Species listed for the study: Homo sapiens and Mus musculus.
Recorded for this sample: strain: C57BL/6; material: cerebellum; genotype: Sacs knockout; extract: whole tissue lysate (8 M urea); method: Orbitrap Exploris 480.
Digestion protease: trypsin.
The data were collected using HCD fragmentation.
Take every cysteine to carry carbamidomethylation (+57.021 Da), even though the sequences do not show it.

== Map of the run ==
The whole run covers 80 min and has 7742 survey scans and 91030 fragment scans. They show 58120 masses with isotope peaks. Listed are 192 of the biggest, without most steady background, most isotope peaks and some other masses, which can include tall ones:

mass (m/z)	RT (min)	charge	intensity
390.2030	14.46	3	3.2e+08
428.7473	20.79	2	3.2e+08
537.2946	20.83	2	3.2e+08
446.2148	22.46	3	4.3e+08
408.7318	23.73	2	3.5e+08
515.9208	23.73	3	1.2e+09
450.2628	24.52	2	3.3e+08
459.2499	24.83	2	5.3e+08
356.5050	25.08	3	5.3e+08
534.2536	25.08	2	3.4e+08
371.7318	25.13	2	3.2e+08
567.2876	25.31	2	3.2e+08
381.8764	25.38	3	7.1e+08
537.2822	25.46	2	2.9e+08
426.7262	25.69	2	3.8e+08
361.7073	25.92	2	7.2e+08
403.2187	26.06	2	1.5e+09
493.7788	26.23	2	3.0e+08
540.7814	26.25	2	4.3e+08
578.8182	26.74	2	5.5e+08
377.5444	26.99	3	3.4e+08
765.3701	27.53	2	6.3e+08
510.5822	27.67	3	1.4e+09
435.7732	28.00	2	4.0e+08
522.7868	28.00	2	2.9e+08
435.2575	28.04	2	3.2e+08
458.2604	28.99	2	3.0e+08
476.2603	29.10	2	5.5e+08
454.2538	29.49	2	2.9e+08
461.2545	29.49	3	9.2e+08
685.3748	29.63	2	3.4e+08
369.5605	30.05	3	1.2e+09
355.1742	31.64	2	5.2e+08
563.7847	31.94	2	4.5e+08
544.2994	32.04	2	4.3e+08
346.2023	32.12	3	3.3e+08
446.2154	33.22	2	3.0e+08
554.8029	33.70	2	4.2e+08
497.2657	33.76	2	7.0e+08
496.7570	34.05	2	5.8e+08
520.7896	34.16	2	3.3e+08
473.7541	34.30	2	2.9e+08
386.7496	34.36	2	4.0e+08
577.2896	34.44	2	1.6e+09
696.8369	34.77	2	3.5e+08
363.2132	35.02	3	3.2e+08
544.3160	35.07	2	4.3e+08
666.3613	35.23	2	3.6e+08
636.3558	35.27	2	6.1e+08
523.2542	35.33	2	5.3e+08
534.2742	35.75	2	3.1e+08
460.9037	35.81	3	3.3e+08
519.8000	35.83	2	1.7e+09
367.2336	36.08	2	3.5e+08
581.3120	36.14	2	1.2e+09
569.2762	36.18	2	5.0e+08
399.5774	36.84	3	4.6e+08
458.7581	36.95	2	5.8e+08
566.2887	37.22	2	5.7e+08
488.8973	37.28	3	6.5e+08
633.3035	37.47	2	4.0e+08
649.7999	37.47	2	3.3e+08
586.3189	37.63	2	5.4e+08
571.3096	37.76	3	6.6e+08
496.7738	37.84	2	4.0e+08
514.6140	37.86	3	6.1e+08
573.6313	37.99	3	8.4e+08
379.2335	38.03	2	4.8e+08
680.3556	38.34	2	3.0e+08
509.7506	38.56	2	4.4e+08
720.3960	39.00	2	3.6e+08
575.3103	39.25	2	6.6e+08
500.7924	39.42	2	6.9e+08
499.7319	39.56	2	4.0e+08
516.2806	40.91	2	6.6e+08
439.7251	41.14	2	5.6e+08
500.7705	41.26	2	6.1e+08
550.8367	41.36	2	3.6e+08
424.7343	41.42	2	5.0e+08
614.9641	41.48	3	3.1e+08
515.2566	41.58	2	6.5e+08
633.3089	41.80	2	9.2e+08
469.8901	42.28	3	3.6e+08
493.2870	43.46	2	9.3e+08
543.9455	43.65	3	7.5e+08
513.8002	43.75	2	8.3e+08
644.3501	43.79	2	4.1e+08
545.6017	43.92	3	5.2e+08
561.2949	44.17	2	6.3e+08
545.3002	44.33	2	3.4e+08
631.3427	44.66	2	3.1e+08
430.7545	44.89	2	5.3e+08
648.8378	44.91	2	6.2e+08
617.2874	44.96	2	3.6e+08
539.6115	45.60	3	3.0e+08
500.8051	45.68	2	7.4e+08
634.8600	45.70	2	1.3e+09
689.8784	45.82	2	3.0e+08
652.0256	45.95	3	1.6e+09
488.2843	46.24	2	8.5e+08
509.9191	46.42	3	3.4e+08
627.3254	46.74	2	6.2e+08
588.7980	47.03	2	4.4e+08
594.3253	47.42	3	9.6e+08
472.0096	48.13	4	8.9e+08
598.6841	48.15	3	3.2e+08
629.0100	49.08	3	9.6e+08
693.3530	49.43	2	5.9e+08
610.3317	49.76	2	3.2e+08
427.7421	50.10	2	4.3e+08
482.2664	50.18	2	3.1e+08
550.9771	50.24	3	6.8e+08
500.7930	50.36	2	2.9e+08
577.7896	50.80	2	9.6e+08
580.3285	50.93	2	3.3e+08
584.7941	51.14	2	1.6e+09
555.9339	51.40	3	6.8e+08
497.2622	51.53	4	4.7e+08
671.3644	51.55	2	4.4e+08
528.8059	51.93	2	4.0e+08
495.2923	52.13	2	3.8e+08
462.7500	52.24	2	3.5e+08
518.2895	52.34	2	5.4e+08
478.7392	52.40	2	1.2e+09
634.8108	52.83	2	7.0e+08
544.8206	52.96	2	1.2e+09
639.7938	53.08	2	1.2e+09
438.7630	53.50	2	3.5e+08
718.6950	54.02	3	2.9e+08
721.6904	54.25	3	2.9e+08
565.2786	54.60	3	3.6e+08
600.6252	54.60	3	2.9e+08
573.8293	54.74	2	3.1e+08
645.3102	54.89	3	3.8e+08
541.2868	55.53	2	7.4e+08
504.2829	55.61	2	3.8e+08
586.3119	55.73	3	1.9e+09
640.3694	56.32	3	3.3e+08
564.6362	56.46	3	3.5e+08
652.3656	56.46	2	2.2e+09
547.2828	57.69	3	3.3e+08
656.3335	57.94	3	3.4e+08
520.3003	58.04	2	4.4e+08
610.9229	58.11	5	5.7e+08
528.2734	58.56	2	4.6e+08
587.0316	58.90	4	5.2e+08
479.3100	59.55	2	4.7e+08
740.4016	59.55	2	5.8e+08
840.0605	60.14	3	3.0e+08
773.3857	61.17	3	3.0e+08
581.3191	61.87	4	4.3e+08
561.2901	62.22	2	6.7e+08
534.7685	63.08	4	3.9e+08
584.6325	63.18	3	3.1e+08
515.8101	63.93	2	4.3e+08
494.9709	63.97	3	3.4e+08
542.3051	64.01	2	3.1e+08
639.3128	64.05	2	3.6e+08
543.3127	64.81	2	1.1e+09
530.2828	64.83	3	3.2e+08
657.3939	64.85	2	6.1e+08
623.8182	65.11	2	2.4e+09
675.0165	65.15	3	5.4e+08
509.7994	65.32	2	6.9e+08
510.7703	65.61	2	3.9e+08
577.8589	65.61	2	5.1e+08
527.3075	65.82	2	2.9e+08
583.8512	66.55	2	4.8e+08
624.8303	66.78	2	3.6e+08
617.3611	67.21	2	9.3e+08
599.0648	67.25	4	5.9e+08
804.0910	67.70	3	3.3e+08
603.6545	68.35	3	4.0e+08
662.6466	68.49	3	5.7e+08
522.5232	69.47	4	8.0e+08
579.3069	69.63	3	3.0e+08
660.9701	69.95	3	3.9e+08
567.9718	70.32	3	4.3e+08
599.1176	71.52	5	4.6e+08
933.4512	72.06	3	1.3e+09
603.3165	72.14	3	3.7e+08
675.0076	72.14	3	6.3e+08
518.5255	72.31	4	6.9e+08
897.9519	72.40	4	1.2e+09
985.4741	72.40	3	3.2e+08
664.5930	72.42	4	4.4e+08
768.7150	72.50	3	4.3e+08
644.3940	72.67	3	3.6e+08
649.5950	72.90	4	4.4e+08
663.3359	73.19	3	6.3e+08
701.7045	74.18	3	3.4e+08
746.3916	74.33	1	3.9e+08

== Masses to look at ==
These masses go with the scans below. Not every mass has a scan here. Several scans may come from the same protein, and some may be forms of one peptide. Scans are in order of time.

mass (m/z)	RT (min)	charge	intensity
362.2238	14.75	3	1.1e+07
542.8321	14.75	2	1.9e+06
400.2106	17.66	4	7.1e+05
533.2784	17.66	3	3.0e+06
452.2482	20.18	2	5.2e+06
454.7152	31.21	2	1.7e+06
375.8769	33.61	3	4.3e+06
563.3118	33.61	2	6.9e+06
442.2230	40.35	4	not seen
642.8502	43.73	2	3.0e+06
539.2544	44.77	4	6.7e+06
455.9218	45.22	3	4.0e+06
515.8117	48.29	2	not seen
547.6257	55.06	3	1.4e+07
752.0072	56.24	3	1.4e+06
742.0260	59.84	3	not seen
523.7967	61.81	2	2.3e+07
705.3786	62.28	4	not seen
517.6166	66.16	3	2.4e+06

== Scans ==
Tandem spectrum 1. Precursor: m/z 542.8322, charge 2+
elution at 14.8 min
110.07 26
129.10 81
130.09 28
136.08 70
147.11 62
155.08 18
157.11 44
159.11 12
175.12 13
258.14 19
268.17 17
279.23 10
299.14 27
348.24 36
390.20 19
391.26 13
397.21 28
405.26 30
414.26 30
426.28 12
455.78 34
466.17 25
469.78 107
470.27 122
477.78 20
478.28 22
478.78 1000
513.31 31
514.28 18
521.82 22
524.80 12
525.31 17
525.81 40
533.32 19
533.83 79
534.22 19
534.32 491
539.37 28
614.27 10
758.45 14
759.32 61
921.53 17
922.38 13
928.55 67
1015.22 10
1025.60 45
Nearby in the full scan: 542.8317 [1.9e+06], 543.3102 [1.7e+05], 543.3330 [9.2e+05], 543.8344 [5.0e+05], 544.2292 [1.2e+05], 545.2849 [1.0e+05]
Putative peptide: RGLVLRNEK - 99%
From: ATP-dependent 6-phosphofructokinase, muscle type (Pfkm, P47857) (or a close relative)
Matched peaks: 129.10 (y1-H2O), 130.09 (y1-NH3), 147.11 (y1), 258.14 (y2-H2O), 348.24 (b6^2+), 390.20 (y3), 405.26 (b7^2+), 426.28 (b4), 455.78 (y8-H2O^2+), 469.78 (b8^2+), 533.83 (prec-H2O^2+), 534.32 (prec-NH3^2+), 539.37 (b5), 758.45 (y6), 921.53 (b8-NH3), 928.55 (y8)

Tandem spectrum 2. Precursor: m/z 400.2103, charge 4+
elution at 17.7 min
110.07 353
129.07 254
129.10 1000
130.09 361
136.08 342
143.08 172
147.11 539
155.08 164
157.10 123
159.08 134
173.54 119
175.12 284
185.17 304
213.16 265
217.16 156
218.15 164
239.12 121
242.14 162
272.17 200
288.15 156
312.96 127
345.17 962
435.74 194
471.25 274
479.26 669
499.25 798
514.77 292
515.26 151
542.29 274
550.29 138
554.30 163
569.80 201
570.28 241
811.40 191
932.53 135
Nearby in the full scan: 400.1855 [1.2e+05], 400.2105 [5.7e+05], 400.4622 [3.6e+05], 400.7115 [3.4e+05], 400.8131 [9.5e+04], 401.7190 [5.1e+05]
Putative peptide: RMGPGAASGGERPNLK - 90%
From: Ras-related protein Rab-1B (Rab1b, Q9D1G1)
Matched peaks: 129.07 (GA internal), 129.10 (y1-H2O), 130.09 (y1-NH3), 143.08 (AA internal), 147.11 (y1), 155.08 (GP internal), 159.08 (AS internal), 288.15 (b2), 345.17 (b3), 435.74 (y8^2+), 471.25 (a5), 479.26 (y9^2+), 499.25 (b5), 514.77 (y10^2+), 542.29 (a6), 550.29 (y11^2+), 569.80 (y12-H2O^2+), 570.28 (b6)

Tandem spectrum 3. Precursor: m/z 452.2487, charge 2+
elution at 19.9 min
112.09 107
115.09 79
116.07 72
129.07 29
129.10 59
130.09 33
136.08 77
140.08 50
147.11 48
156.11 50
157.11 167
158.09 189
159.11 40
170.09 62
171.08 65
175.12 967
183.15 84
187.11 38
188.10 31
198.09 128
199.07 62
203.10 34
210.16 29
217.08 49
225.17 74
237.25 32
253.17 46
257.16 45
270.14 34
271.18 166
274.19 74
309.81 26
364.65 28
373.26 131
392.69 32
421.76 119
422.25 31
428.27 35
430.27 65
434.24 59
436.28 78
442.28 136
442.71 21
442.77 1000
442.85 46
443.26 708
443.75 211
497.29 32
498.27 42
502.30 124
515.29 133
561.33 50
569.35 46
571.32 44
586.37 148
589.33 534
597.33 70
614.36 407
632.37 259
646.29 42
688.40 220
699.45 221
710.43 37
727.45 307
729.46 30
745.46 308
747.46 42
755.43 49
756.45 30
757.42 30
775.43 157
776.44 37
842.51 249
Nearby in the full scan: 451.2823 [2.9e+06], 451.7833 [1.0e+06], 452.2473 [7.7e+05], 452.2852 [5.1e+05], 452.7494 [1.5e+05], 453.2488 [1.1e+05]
Putative peptide: QSVSEVVR - 99%
From: Dedicator of cytokinesis 9 (Dock9, E9QMR2)
Matched peaks: 112.09 (R-NH3 immonium), 157.11 (y1-H2O), 158.09 (y1-NH3), 175.12 (y1), 188.10 (a2), 198.09 (b2-H2O), 199.07 (b2-NH3), 257.16 (y2-NH3), 274.19 (y2), 373.26 (y3), 502.30 (y4), 571.32 (y5-H2O), 589.33 (y5), 688.40 (y6), 757.42 (y7-H2O), 775.43 (y7)

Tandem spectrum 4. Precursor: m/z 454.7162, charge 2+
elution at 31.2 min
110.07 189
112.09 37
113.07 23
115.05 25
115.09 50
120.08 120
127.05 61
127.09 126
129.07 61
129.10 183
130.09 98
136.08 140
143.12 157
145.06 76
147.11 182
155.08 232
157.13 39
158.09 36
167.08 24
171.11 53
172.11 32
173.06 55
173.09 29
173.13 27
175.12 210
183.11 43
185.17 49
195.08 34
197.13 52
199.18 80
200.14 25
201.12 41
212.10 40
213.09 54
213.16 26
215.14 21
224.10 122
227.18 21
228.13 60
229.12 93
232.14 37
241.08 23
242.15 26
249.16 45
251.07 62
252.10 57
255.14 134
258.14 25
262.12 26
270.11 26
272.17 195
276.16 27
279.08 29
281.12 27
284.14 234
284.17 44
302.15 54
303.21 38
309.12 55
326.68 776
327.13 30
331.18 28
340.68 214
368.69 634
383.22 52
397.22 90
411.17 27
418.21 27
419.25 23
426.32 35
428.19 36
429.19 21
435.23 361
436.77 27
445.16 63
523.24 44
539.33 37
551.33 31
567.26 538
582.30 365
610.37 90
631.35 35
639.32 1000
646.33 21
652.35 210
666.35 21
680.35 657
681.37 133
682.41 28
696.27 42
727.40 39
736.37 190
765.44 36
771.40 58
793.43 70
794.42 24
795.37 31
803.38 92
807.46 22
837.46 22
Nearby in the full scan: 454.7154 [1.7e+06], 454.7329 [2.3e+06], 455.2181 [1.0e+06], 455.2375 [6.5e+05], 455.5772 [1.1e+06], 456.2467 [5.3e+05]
Putative peptide: DGPGFYPR - 99%
From: Leucine-rich repeat LGI family member 4 (Lgi4, Q8K1S1)
Matched peaks: 112.09 (R-NH3 immonium), 120.08 (F immonium), 136.08 (Y immonium), 145.06 (a2), 158.09 (y1-NH3), 173.06 (b2), 175.12 (y1), 212.10 (GPG internal), 252.10 (b3-H2O), 255.14 (y2-NH3), 270.11 (b3), 272.17 (y2), 302.15 (PGF internal), 309.12 (b4-H2O), 327.13 (b4), 368.69 (y6^2+), 418.21 (y3-NH3), 435.23 (y3), 582.30 (y4), 639.32 (y5), 736.37 (y6)

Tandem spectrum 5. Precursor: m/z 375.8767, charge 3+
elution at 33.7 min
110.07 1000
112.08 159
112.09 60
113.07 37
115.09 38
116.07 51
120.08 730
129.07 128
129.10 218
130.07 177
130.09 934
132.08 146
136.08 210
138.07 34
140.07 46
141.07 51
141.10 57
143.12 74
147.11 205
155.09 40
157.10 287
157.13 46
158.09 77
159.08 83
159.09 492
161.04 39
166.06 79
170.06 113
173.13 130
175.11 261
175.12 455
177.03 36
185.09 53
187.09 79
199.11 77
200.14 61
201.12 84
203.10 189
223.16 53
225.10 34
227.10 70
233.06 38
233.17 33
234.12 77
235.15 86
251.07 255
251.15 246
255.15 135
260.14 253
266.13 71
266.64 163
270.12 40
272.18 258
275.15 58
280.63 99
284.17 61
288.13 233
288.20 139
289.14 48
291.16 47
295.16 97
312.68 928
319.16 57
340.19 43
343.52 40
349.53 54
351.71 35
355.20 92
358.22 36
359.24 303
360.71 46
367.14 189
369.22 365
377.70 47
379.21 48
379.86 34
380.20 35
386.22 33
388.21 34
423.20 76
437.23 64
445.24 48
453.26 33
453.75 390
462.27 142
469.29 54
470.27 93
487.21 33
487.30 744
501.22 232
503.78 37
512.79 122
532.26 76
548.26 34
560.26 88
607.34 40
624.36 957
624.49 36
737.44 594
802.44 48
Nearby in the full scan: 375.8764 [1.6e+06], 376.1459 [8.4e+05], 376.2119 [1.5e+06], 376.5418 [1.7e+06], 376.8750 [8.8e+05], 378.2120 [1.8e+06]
Putative peptide: TTWLHQALR - 99%
From: C-terminal-binding protein 1 (Ctbp1, O88712)
Matched peaks: 110.07 (H immonium), 112.09 (R-NH3 immonium), 158.09 (y1-NH3), 159.09 (W immonium), 175.11 (a2), 175.12 (y1), 185.09 (b2-H2O), 203.10 (b2), 223.16 (LH-CO internal), 251.15 (LH internal), 260.14 (TW-CO internal), 266.13 (HQ internal), 270.12 (TW-H2O internal), 288.13 (TW internal), 288.20 (y2), 312.68 (y5^2+), 359.24 (y3), 360.71 (y6-NH3^2+), 369.22 (y6^2+), 379.21 (LHQ internal), 437.23 (WLH internal), 453.75 (y7-NH3^2+), 462.27 (y7^2+), 469.29 (y4-H2O), 470.27 (y4-NH3), 487.30 (y4), 503.78 (y8-H2O^2+), 512.79 (y8^2+), 607.34 (y5-NH3), 624.36 (y5), 737.44 (y6)

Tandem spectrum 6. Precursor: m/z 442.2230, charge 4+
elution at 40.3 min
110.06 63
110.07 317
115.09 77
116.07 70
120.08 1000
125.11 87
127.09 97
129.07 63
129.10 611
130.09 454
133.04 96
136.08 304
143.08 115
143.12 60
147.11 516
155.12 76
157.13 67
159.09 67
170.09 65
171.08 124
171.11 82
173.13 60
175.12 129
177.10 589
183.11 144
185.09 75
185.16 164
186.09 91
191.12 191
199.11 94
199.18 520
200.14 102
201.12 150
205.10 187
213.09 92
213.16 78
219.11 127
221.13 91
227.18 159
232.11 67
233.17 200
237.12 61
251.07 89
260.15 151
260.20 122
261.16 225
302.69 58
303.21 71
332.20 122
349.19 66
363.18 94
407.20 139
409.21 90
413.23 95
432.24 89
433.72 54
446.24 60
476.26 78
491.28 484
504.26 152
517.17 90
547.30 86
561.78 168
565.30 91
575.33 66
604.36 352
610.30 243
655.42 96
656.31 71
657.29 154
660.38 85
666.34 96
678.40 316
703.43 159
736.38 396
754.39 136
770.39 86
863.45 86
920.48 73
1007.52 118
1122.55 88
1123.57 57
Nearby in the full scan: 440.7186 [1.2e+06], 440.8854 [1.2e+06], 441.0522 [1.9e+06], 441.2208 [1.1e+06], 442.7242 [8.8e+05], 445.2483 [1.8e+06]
Putative peptide: IFANTPDSGCVLGMRK - 99%
From: ATP-dependent 6-phosphofructokinase, muscle type (Pfkm, P47857)
Matched peaks: 120.08 (F immonium), 129.10 (y1-H2O), 130.09 (y1-NH3), 133.04 (C(cam) immonium), 147.11 (y1), 233.17 (a2), 261.16 (b2), 302.69 (y5^2+), 303.21 (y2), 332.20 (b3), 407.20 (y11^3+), 432.24 (y7^2+), 446.24 (b4), 491.28 (y4), 504.26 (y9^2+), 517.17 (PDSGC internal), 561.78 (y10^2+), 604.36 (y5), 610.30 (y11^2+), 703.43 (y6), 863.45 (y7), 920.48 (y8), 1007.52 (y9), 1122.55 (y10)

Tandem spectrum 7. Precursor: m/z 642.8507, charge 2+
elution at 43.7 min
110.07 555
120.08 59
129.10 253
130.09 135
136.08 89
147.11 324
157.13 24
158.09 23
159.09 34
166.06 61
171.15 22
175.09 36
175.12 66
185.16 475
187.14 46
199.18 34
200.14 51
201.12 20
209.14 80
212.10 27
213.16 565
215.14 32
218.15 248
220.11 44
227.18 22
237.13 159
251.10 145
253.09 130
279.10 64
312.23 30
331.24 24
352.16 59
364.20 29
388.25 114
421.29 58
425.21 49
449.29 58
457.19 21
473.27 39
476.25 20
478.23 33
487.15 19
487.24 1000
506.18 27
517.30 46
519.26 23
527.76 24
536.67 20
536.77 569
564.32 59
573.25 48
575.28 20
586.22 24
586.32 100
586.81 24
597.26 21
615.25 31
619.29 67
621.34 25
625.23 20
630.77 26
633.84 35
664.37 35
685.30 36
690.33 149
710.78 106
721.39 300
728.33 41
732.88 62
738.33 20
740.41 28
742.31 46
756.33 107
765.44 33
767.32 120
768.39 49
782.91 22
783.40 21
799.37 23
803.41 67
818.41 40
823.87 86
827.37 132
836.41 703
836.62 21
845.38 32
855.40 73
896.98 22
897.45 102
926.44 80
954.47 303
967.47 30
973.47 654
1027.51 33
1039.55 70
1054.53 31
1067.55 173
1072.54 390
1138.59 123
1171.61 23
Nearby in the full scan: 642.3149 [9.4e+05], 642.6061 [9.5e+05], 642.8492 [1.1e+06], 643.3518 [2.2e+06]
Putative peptide: LVVHDGFEGLAK - 99%
From: ATP-dependent 6-phosphofructokinase, muscle type (Pfkm, P47857)
Matched peaks: 110.07 (H immonium), 120.08 (F immonium), 129.10 (y1-H2O), 130.09 (y1-NH3), 147.11 (y1), 185.16 (a2), 200.14 (y2-H2O), 201.12 (y2-NH3), 209.14 (VH-CO internal), 213.16 (b2), 218.15 (y2), 237.13 (VH internal), 253.09 (HD internal), 312.23 (b3), 331.24 (y3), 352.16 (VHD internal), 388.25 (y4), 421.29 (a4), 449.29 (b4), 457.19 (HDGF internal), 478.23 (y9-H2O^2+), 487.24 (y9^2+), 527.76 (y10-H2O^2+), 536.77 (y10^2+), 564.32 (b5), 633.84 (prec-H2O^2+), 664.37 (y6), 721.39 (y7), 818.41 (y8-H2O), 836.41 (y8), 897.45 (b8), 954.47 (b9), 973.47 (y9), 1039.55 (a10), 1054.53 (y10-H2O), 1067.55 (b10), 1072.54 (y10), 1138.59 (b11), 1171.61 (y11)

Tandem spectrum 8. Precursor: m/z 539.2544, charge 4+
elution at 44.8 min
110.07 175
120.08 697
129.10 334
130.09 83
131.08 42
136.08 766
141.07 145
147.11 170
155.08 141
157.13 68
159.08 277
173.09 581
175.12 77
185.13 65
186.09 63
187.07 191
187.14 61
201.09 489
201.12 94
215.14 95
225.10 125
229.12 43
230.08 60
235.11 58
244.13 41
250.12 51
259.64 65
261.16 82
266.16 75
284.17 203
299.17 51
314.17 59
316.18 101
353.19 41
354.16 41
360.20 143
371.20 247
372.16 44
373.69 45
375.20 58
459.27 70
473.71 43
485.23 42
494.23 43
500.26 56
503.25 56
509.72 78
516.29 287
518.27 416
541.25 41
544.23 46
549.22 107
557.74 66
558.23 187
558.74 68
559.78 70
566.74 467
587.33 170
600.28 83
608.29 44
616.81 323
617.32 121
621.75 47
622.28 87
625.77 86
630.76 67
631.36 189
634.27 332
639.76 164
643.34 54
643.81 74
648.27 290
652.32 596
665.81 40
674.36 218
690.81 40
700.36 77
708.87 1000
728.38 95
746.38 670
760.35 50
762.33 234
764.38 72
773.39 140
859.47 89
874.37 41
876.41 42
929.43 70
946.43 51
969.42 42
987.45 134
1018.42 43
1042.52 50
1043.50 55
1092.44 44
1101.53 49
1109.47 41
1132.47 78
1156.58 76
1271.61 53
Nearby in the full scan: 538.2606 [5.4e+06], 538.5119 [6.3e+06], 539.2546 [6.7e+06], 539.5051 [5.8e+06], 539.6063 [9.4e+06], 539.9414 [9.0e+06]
Putative peptide: GESKKDDEENYLDLFSHK - 99%
From: KH domain-containing, RNA-binding, signal transduction-associated protein 1 (Khdrbs1, Q60749)
Matched peaks: 110.07 (H immonium), 120.08 (F immonium), 129.10 (y1-H2O), 130.09 (y1-NH3), 136.08 (Y immonium), 147.11 (y1), 159.08 (a2), 187.07 (b2), 201.12 (LD-CO internal), 225.10 (SH internal), 229.12 (LD internal), 235.11 (FS internal), 244.13 (KD internal), 259.64 (y4^2+), 266.16 (y2-H2O), 284.17 (y2), 316.18 (y5^2+), 353.19 (y3-H2O), 371.20 (y3), 372.16 (b7-NH3^2+), 373.69 (y6^2+), 500.26 (y4-H2O), 503.25 (y8-NH3^2+), 509.72 (b9^2+), 518.27 (y4), 557.74 (b10-H2O^2+), 558.23 (b10-NH3^2+), 559.78 (y9-H2O^2+), 566.74 (b10^2+), 631.36 (y5), 639.76 (b11-NH3^2+), 648.27 (b11^2+), 728.38 (y6-H2O), 746.38 (y6), 760.35 (b7), 762.33 (b13^2+), 859.47 (y7), 1018.42 (b9), 1132.47 (b10)

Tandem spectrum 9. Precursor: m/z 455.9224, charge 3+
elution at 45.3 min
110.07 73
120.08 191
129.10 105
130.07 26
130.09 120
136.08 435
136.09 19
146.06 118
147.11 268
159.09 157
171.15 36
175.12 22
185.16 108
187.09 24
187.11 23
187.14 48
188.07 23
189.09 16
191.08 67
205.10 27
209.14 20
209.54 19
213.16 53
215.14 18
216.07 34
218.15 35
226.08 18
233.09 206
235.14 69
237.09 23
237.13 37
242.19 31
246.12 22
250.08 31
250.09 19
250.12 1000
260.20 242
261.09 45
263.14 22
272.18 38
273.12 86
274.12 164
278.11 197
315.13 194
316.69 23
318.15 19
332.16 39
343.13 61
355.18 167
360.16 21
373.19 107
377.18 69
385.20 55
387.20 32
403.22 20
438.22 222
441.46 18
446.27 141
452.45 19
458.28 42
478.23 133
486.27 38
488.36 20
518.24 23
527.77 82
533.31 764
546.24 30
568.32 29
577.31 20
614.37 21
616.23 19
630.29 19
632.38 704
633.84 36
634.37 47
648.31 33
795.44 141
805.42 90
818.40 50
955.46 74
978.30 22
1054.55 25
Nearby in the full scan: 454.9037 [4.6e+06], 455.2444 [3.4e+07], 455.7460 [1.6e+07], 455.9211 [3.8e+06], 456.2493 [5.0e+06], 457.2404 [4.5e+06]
Putative peptide: VLVVHDGFE(-h2o)GLAK - 35% or VLVVHD(-h2o)GFEGLAK - 35%
From: ATP-dependent 6-phosphofructokinase, muscle type (Pfkm, P47857), if the peptide is right
Matched peaks for the leading candidate: 110.07 (H immonium), 120.08 (F immonium), 129.10 (y1-H2O), 130.09 (y1-NH3), 147.11 (y1), 185.16 (a2), 213.16 (b2), 218.15 (y2), 478.23 (y9^2+), 527.77 (y10^2+), 577.31 (y11^2+), 633.84 (y12^2+), 818.40 (y8), 955.46 (y9), 1054.55 (y10)

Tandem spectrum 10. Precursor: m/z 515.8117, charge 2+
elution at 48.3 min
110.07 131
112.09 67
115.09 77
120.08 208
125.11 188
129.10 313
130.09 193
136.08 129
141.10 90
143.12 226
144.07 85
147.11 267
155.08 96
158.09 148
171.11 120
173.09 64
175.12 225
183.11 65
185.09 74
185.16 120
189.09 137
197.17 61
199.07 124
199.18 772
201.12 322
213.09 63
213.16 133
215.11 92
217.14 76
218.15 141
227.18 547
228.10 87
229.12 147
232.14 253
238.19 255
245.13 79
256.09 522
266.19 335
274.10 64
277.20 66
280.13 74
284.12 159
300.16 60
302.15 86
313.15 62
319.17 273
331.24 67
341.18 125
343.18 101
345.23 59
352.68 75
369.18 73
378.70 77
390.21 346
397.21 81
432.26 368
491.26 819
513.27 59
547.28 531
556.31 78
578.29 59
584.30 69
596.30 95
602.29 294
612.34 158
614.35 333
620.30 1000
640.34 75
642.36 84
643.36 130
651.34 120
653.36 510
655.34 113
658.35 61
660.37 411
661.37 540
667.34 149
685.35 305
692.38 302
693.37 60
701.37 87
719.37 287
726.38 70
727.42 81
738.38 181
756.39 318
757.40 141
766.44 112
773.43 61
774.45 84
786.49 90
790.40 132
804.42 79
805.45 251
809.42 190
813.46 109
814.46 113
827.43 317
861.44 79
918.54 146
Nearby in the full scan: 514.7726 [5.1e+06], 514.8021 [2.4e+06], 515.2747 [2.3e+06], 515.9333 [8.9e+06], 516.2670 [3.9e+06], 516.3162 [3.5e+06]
Putative peptide: not identified
Seems to contain ions of: TPGTGSLAAAVETASGR, charge 3, m/z 515.93; its peaks: 175.12 (y1), 232.14 (y2), 319.17 (y3), 390.21 (y4), 491.26 (y5), 620.30 (y6), 685.35 (b8), 719.37 (y7), 756.39 (b9), 827.43 (b10), 861.44 (y9)

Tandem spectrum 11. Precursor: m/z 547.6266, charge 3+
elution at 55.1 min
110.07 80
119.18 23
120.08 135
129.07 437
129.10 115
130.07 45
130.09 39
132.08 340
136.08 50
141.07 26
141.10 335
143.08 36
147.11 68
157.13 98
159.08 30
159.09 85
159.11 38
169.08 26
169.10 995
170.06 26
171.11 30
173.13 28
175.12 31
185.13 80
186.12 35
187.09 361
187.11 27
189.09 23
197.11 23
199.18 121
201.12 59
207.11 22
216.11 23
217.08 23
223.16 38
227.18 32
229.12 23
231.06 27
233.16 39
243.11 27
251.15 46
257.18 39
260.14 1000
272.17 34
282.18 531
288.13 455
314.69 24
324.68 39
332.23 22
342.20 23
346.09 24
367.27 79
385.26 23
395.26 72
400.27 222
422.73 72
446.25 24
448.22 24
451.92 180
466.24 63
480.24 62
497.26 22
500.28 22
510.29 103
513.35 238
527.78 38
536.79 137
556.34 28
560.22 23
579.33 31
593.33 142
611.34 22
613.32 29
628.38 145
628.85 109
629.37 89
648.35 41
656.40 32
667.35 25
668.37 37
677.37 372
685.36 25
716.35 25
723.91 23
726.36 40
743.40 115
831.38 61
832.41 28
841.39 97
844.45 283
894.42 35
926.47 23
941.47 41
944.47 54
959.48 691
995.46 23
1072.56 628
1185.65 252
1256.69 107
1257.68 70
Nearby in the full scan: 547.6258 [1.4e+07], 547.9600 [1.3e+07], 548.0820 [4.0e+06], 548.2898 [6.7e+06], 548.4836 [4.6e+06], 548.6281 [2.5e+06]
Putative peptide: TWPAIIDTDDLPRK - 99%
From: Disco-interacting protein 2 homolog B (Dip2b, Q3UH60)
Matched peaks: 129.10 (y1-H2O), 130.09 (y1-NH3), 141.10 (PA-CO internal), 147.11 (y1), 157.13 (AI-CO internal), 159.09 (W immonium), 169.10 (PA internal), 185.13 (AI internal), 189.09 (DT-CO internal), 199.18 (II-CO internal), 201.12 (ID-CO internal), 217.08 (DT internal), 227.18 (II internal), 229.12 (ID internal), 231.06 (DD internal), 257.18 (y4^2+), 260.14 (a2), 282.18 (PAI internal), 288.13 (b2), 314.69 (y5^2+), 342.20 (IID internal), 395.26 (PAII internal), 400.27 (y3), 422.73 (y7^2+), 451.92 (y12^3+), 480.24 (y8^2+), 510.29 (PAIID internal), 513.35 (y4), 527.78 (y9-H2O^2+), 536.79 (y9^2+), 593.33 (y10^2+), 611.34 (PAIIDT internal), 628.38 (y5), 628.85 (y11^2+), 668.37 (y12-H2O^2+), 677.37 (y12^2+), 743.40 (y6), 844.45 (y7), 941.47 (y8-H2O), 959.48 (y8), 1072.56 (y9), 1185.65 (y10), 1256.69 (y11)

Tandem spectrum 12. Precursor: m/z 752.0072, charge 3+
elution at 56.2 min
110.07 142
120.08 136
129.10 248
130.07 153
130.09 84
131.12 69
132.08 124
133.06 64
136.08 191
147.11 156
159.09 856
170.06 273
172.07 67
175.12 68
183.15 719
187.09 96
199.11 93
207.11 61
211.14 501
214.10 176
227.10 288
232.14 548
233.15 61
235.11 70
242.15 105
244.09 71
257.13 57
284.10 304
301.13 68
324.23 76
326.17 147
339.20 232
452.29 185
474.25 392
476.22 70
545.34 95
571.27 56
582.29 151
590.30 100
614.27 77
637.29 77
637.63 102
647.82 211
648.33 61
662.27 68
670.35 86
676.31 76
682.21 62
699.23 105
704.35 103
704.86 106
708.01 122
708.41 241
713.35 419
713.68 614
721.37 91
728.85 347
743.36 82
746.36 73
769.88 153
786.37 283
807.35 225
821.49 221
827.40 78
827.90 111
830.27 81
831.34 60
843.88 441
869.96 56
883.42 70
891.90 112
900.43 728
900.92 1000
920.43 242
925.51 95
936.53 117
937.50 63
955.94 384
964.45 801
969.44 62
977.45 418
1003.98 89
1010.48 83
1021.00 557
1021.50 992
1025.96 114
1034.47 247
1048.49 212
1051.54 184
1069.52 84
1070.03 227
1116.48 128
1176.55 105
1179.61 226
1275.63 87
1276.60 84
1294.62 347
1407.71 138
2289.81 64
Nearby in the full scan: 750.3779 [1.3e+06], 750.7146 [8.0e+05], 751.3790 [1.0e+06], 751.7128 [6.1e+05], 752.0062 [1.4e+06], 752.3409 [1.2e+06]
Putative peptide: WNGNEDMIDQDDLYERLK - 99%
From: Prenylcysteine oxidase 1 (Pcyox1, Q9CQF9)
Matched peaks: 129.10 (y1-H2O), 130.09 (y1-NH3), 136.08 (Y immonium), 147.11 (y1), 159.09 (W immonium), 284.10 (b2-NH3), 301.13 (b2), 545.34 (y4), 590.30 (y9^2+), 647.82 (y10^2+), 699.23 (b6-NH3), 704.35 (y11^2+), 704.86 (y11^2+ 13C), 708.41 (y5), 769.88 (y12^2+), 821.49 (y6), 827.40 (y13^2+), 827.90 (y13^2+ 13C), 830.27 (b7-NH3), 891.90 (y14^2+), 936.53 (y7), 977.45 (y16^2+), 1025.96 (y17-NH3^2+), 1034.47 (y17^2+), 1051.54 (y8), 1179.61 (y9), 1276.60 (y10-H2O), 1294.62 (y10), 1407.71 (y11)

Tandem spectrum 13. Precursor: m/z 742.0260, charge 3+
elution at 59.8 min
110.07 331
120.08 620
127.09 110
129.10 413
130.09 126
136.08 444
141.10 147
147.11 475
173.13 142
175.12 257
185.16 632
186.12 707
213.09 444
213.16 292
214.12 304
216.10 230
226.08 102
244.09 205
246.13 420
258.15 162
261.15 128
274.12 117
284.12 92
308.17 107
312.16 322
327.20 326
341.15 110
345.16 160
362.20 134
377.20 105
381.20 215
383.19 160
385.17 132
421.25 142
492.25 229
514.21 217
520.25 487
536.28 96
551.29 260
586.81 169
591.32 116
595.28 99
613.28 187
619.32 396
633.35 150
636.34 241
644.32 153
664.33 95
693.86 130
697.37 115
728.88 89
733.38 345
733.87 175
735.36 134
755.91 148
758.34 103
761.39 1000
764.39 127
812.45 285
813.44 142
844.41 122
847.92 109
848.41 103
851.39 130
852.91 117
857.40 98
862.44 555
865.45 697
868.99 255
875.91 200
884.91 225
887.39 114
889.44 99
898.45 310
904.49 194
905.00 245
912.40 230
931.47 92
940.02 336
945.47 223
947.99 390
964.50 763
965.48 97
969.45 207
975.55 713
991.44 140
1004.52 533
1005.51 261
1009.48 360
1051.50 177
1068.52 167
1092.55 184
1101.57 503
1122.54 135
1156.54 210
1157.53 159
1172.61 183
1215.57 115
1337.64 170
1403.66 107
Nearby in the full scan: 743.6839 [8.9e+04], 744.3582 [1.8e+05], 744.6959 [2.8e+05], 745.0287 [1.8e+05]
Putative peptide: VINEPGETEVFM(ox)TPQDFVR - 99%
From: Calcium uptake protein 1, mitochondrial (Micu1, Q8VCX5)
Matched peaks: 120.08 (F immonium), 175.12 (y1), 185.16 (a2), 213.16 (b2), 284.12 (EPG internal), 327.20 (b3), 341.15 (NEP internal), 381.20 (y6^2+), 385.17 (PGET internal), 421.25 (y3), 514.21 (PGETE internal), 536.28 (y4), 613.28 (PGETEV internal), 664.33 (y5), 761.39 (y6), 862.44 (y7), 875.91 (y15-H2O^2+), 884.91 (y15^2+), 945.47 (y8-CH4SO), 969.45 (b9), 1009.48 (y8), 1051.50 (b10-NH3), 1068.52 (b10), 1092.55 (y9-CH4SO), 1156.54 (y9), 1215.57 (b11)

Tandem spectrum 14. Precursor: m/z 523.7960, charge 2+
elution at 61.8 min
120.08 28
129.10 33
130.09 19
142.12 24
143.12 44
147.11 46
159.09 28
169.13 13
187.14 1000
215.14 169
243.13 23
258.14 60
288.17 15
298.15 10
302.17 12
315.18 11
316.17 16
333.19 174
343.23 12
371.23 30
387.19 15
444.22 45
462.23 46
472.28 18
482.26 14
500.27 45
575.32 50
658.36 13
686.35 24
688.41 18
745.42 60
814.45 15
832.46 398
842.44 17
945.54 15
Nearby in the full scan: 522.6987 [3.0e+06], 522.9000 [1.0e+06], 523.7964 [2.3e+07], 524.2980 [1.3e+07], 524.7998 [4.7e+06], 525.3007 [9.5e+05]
Putative peptide: TLSGLLEWK - 99%
From: Heterogeneous nuclear ribonucleoprotein L-like (Hnrnpll, Q921F4)
Matched peaks: 129.10 (y1-H2O), 130.09 (y1-NH3), 147.11 (y1), 159.09 (W immonium), 187.14 (a2), 215.14 (b2), 243.13 (LE internal), 258.14 (LSG internal), 302.17 (b3), 315.18 (y2-H2O), 316.17 (y2-NH3), 333.19 (y2), 371.23 (LSGL internal), 444.22 (y3-H2O), 462.23 (y3), 472.28 (b5), 575.32 (y4), 688.41 (y5), 745.42 (y6), 814.45 (y7-H2O), 832.46 (y7), 945.54 (y8)

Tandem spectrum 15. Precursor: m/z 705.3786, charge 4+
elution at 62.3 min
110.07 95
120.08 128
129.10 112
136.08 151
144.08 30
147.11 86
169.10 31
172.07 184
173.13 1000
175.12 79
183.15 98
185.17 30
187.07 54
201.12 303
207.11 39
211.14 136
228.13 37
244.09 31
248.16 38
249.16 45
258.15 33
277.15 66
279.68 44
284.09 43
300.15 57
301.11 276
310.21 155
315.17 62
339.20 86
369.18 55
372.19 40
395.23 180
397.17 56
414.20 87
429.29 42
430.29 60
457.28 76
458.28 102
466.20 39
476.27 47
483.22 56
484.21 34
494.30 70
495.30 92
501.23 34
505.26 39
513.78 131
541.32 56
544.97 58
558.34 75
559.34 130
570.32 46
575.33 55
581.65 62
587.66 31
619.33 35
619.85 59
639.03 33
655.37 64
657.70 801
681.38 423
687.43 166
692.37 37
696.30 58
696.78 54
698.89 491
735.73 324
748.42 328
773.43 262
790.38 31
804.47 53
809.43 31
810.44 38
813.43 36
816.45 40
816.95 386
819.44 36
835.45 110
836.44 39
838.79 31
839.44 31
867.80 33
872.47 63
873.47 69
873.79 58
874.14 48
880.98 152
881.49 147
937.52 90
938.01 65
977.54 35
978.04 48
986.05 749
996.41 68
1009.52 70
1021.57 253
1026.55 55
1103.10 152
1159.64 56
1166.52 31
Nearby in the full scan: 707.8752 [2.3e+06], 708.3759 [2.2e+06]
Putative peptide: SINGELYAPLQHVSAVLPGGAADRAGVR - 99%
From: Sorting nexin-27 (Snx27, Q3UHD6)
Matched peaks: 110.07 (H immonium), 136.08 (Y immonium), 144.08 (NG-CO internal), 169.10 (AP internal), 172.07 (NG internal), 173.13 (a2), 175.12 (y1), 183.15 (PL-CO internal), 187.07 (GE internal), 201.12 (b2), 211.14 (PL internal), 228.13 (IN internal), 249.16 (LY-CO internal), 258.15 (VSA internal), 277.15 (LY internal), 279.68 (y5^2+), 300.15 (GEL internal), 301.11 (NGE internal), 310.21 (VLP internal), 315.17 (b3), 339.20 (PLQ internal), 372.19 (b4), 414.20 (INGE internal), 483.22 (b5-H2O), 501.23 (b5), 505.26 (y11-NH3^2+), 513.78 (y11^2+), 541.32 (y5-NH3), 544.97 (y17^3+), 570.32 (y12^2+), 575.33 (PLQHV internal), 587.66 (y18^3+), 619.85 (y13^2+), 655.37 (y14^2+), 657.70 (y20^3+), 681.38 (y21^3+), 698.89 (y15^2+), 735.73 (y22^3+), 748.42 (y16^2+), 773.43 (y23^3+), 816.45 (y24^3+), 816.95 (y17^2+), 835.45 (y25^3+), 872.47 (y9), 873.47 (y26^3+), 880.98 (y18^2+), 937.52 (y19^2+), 977.54 (y20-NH3^2+), 978.04 (y20-NH3^2+ 13C), 986.05 (y20^2+), 1009.52 (y11-NH3), 1021.57 (y21^2+), 1026.55 (y11), 1103.10 (y22^2+), 1159.64 (y23^2+)

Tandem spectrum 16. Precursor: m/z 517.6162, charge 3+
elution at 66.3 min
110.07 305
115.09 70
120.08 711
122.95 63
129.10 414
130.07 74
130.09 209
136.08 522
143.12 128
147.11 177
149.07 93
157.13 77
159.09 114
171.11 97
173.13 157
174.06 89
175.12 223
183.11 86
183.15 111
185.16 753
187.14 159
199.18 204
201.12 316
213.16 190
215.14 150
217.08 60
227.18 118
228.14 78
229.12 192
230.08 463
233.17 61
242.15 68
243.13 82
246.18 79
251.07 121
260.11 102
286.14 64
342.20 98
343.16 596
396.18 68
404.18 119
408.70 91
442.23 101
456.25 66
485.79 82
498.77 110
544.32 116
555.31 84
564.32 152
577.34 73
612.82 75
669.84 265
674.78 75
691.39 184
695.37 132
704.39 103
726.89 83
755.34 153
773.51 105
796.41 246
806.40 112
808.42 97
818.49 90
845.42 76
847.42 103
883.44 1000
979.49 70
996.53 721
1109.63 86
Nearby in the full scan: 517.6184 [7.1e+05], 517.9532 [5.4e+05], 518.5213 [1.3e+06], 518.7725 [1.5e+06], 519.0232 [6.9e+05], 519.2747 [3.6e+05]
Putative peptide: VLNDIISTMFNRK - 99%
From: Protein OSCP1 (Oscp1, Q8BHW2)
Matched peaks: 120.08 (F immonium), 129.10 (y1-H2O), 130.09 (y1-NH3), 147.11 (y1), 173.13 (IS-CO internal), 183.11 (IS-H2O internal), 185.16 (a2), 199.18 (II-CO internal), 201.12 (IS internal), 213.16 (b2), 227.18 (II internal), 228.14 (LN internal), 229.12 (DI internal), 230.08 (ND internal), 342.20 (DII internal), 343.16 (LND internal), 442.23 (b4), 456.25 (LNDI internal), 498.77 (y8^2+), 555.31 (b5), 564.32 (y4), 612.82 (y10^2+), 669.84 (y11^2+), 695.37 (y5), 796.41 (y6), 883.44 (y7), 979.49 (y8-NH3), 996.53 (y8), 1109.63 (y9)

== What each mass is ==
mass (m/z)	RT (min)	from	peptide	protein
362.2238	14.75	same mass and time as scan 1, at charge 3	RGLVLRNEK	Pfkm (or a close relative)
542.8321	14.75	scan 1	RGLVLRNEK	Pfkm (or a close relative)
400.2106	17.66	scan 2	RMGPGAASGGERPNLK	Rab1b
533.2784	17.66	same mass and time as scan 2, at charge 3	RMGPGAASGGERPNLK	Rab1b
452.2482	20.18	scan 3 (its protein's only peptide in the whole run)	QSVSEVVR	Dock9 (rests on one peptide)
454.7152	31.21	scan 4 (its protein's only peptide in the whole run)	DGPGFYPR	Lgi4 (rests on one peptide)
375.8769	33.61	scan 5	TTWLHQALR	Ctbp1
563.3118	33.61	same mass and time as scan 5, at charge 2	TTWLHQALR	Ctbp1
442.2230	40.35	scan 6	IFANTPDSGCVLGMRK	Pfkm
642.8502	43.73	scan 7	LVVHDGFEGLAK	Pfkm
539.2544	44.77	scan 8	GESKKDDEENYLDLFSHK	Khdrbs1
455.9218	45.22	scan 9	VLVVHDGFE(-h2o)GLAK (only a guess)	Pfkm, if the peptide is right
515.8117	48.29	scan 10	not assigned	-
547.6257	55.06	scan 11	TWPAIIDTDDLPRK	Dip2b
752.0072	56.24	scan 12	WNGNEDMIDQDDLYERLK	Pcyox1
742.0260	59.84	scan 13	VINEPGETEVFM(ox)TPQDFVR	Micu1
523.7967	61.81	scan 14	TLSGLLEWK	Hnrnpll
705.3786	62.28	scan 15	SINGELYAPLQHVSAVLPGGAADRAGVR	Snx27
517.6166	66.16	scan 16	VLNDIISTMFNRK	Oscp1

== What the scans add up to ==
- Scans 1, 6 and 7: 3 peptides of ATP-dependent 6-phosphofructokinase, muscle type (Pfkm, P47857). These scans cover residues 434-445, 622-630 and 700-715 of its 780 residues. 1 of the peptides could also come from a close relative. Scan 9 may belong here too.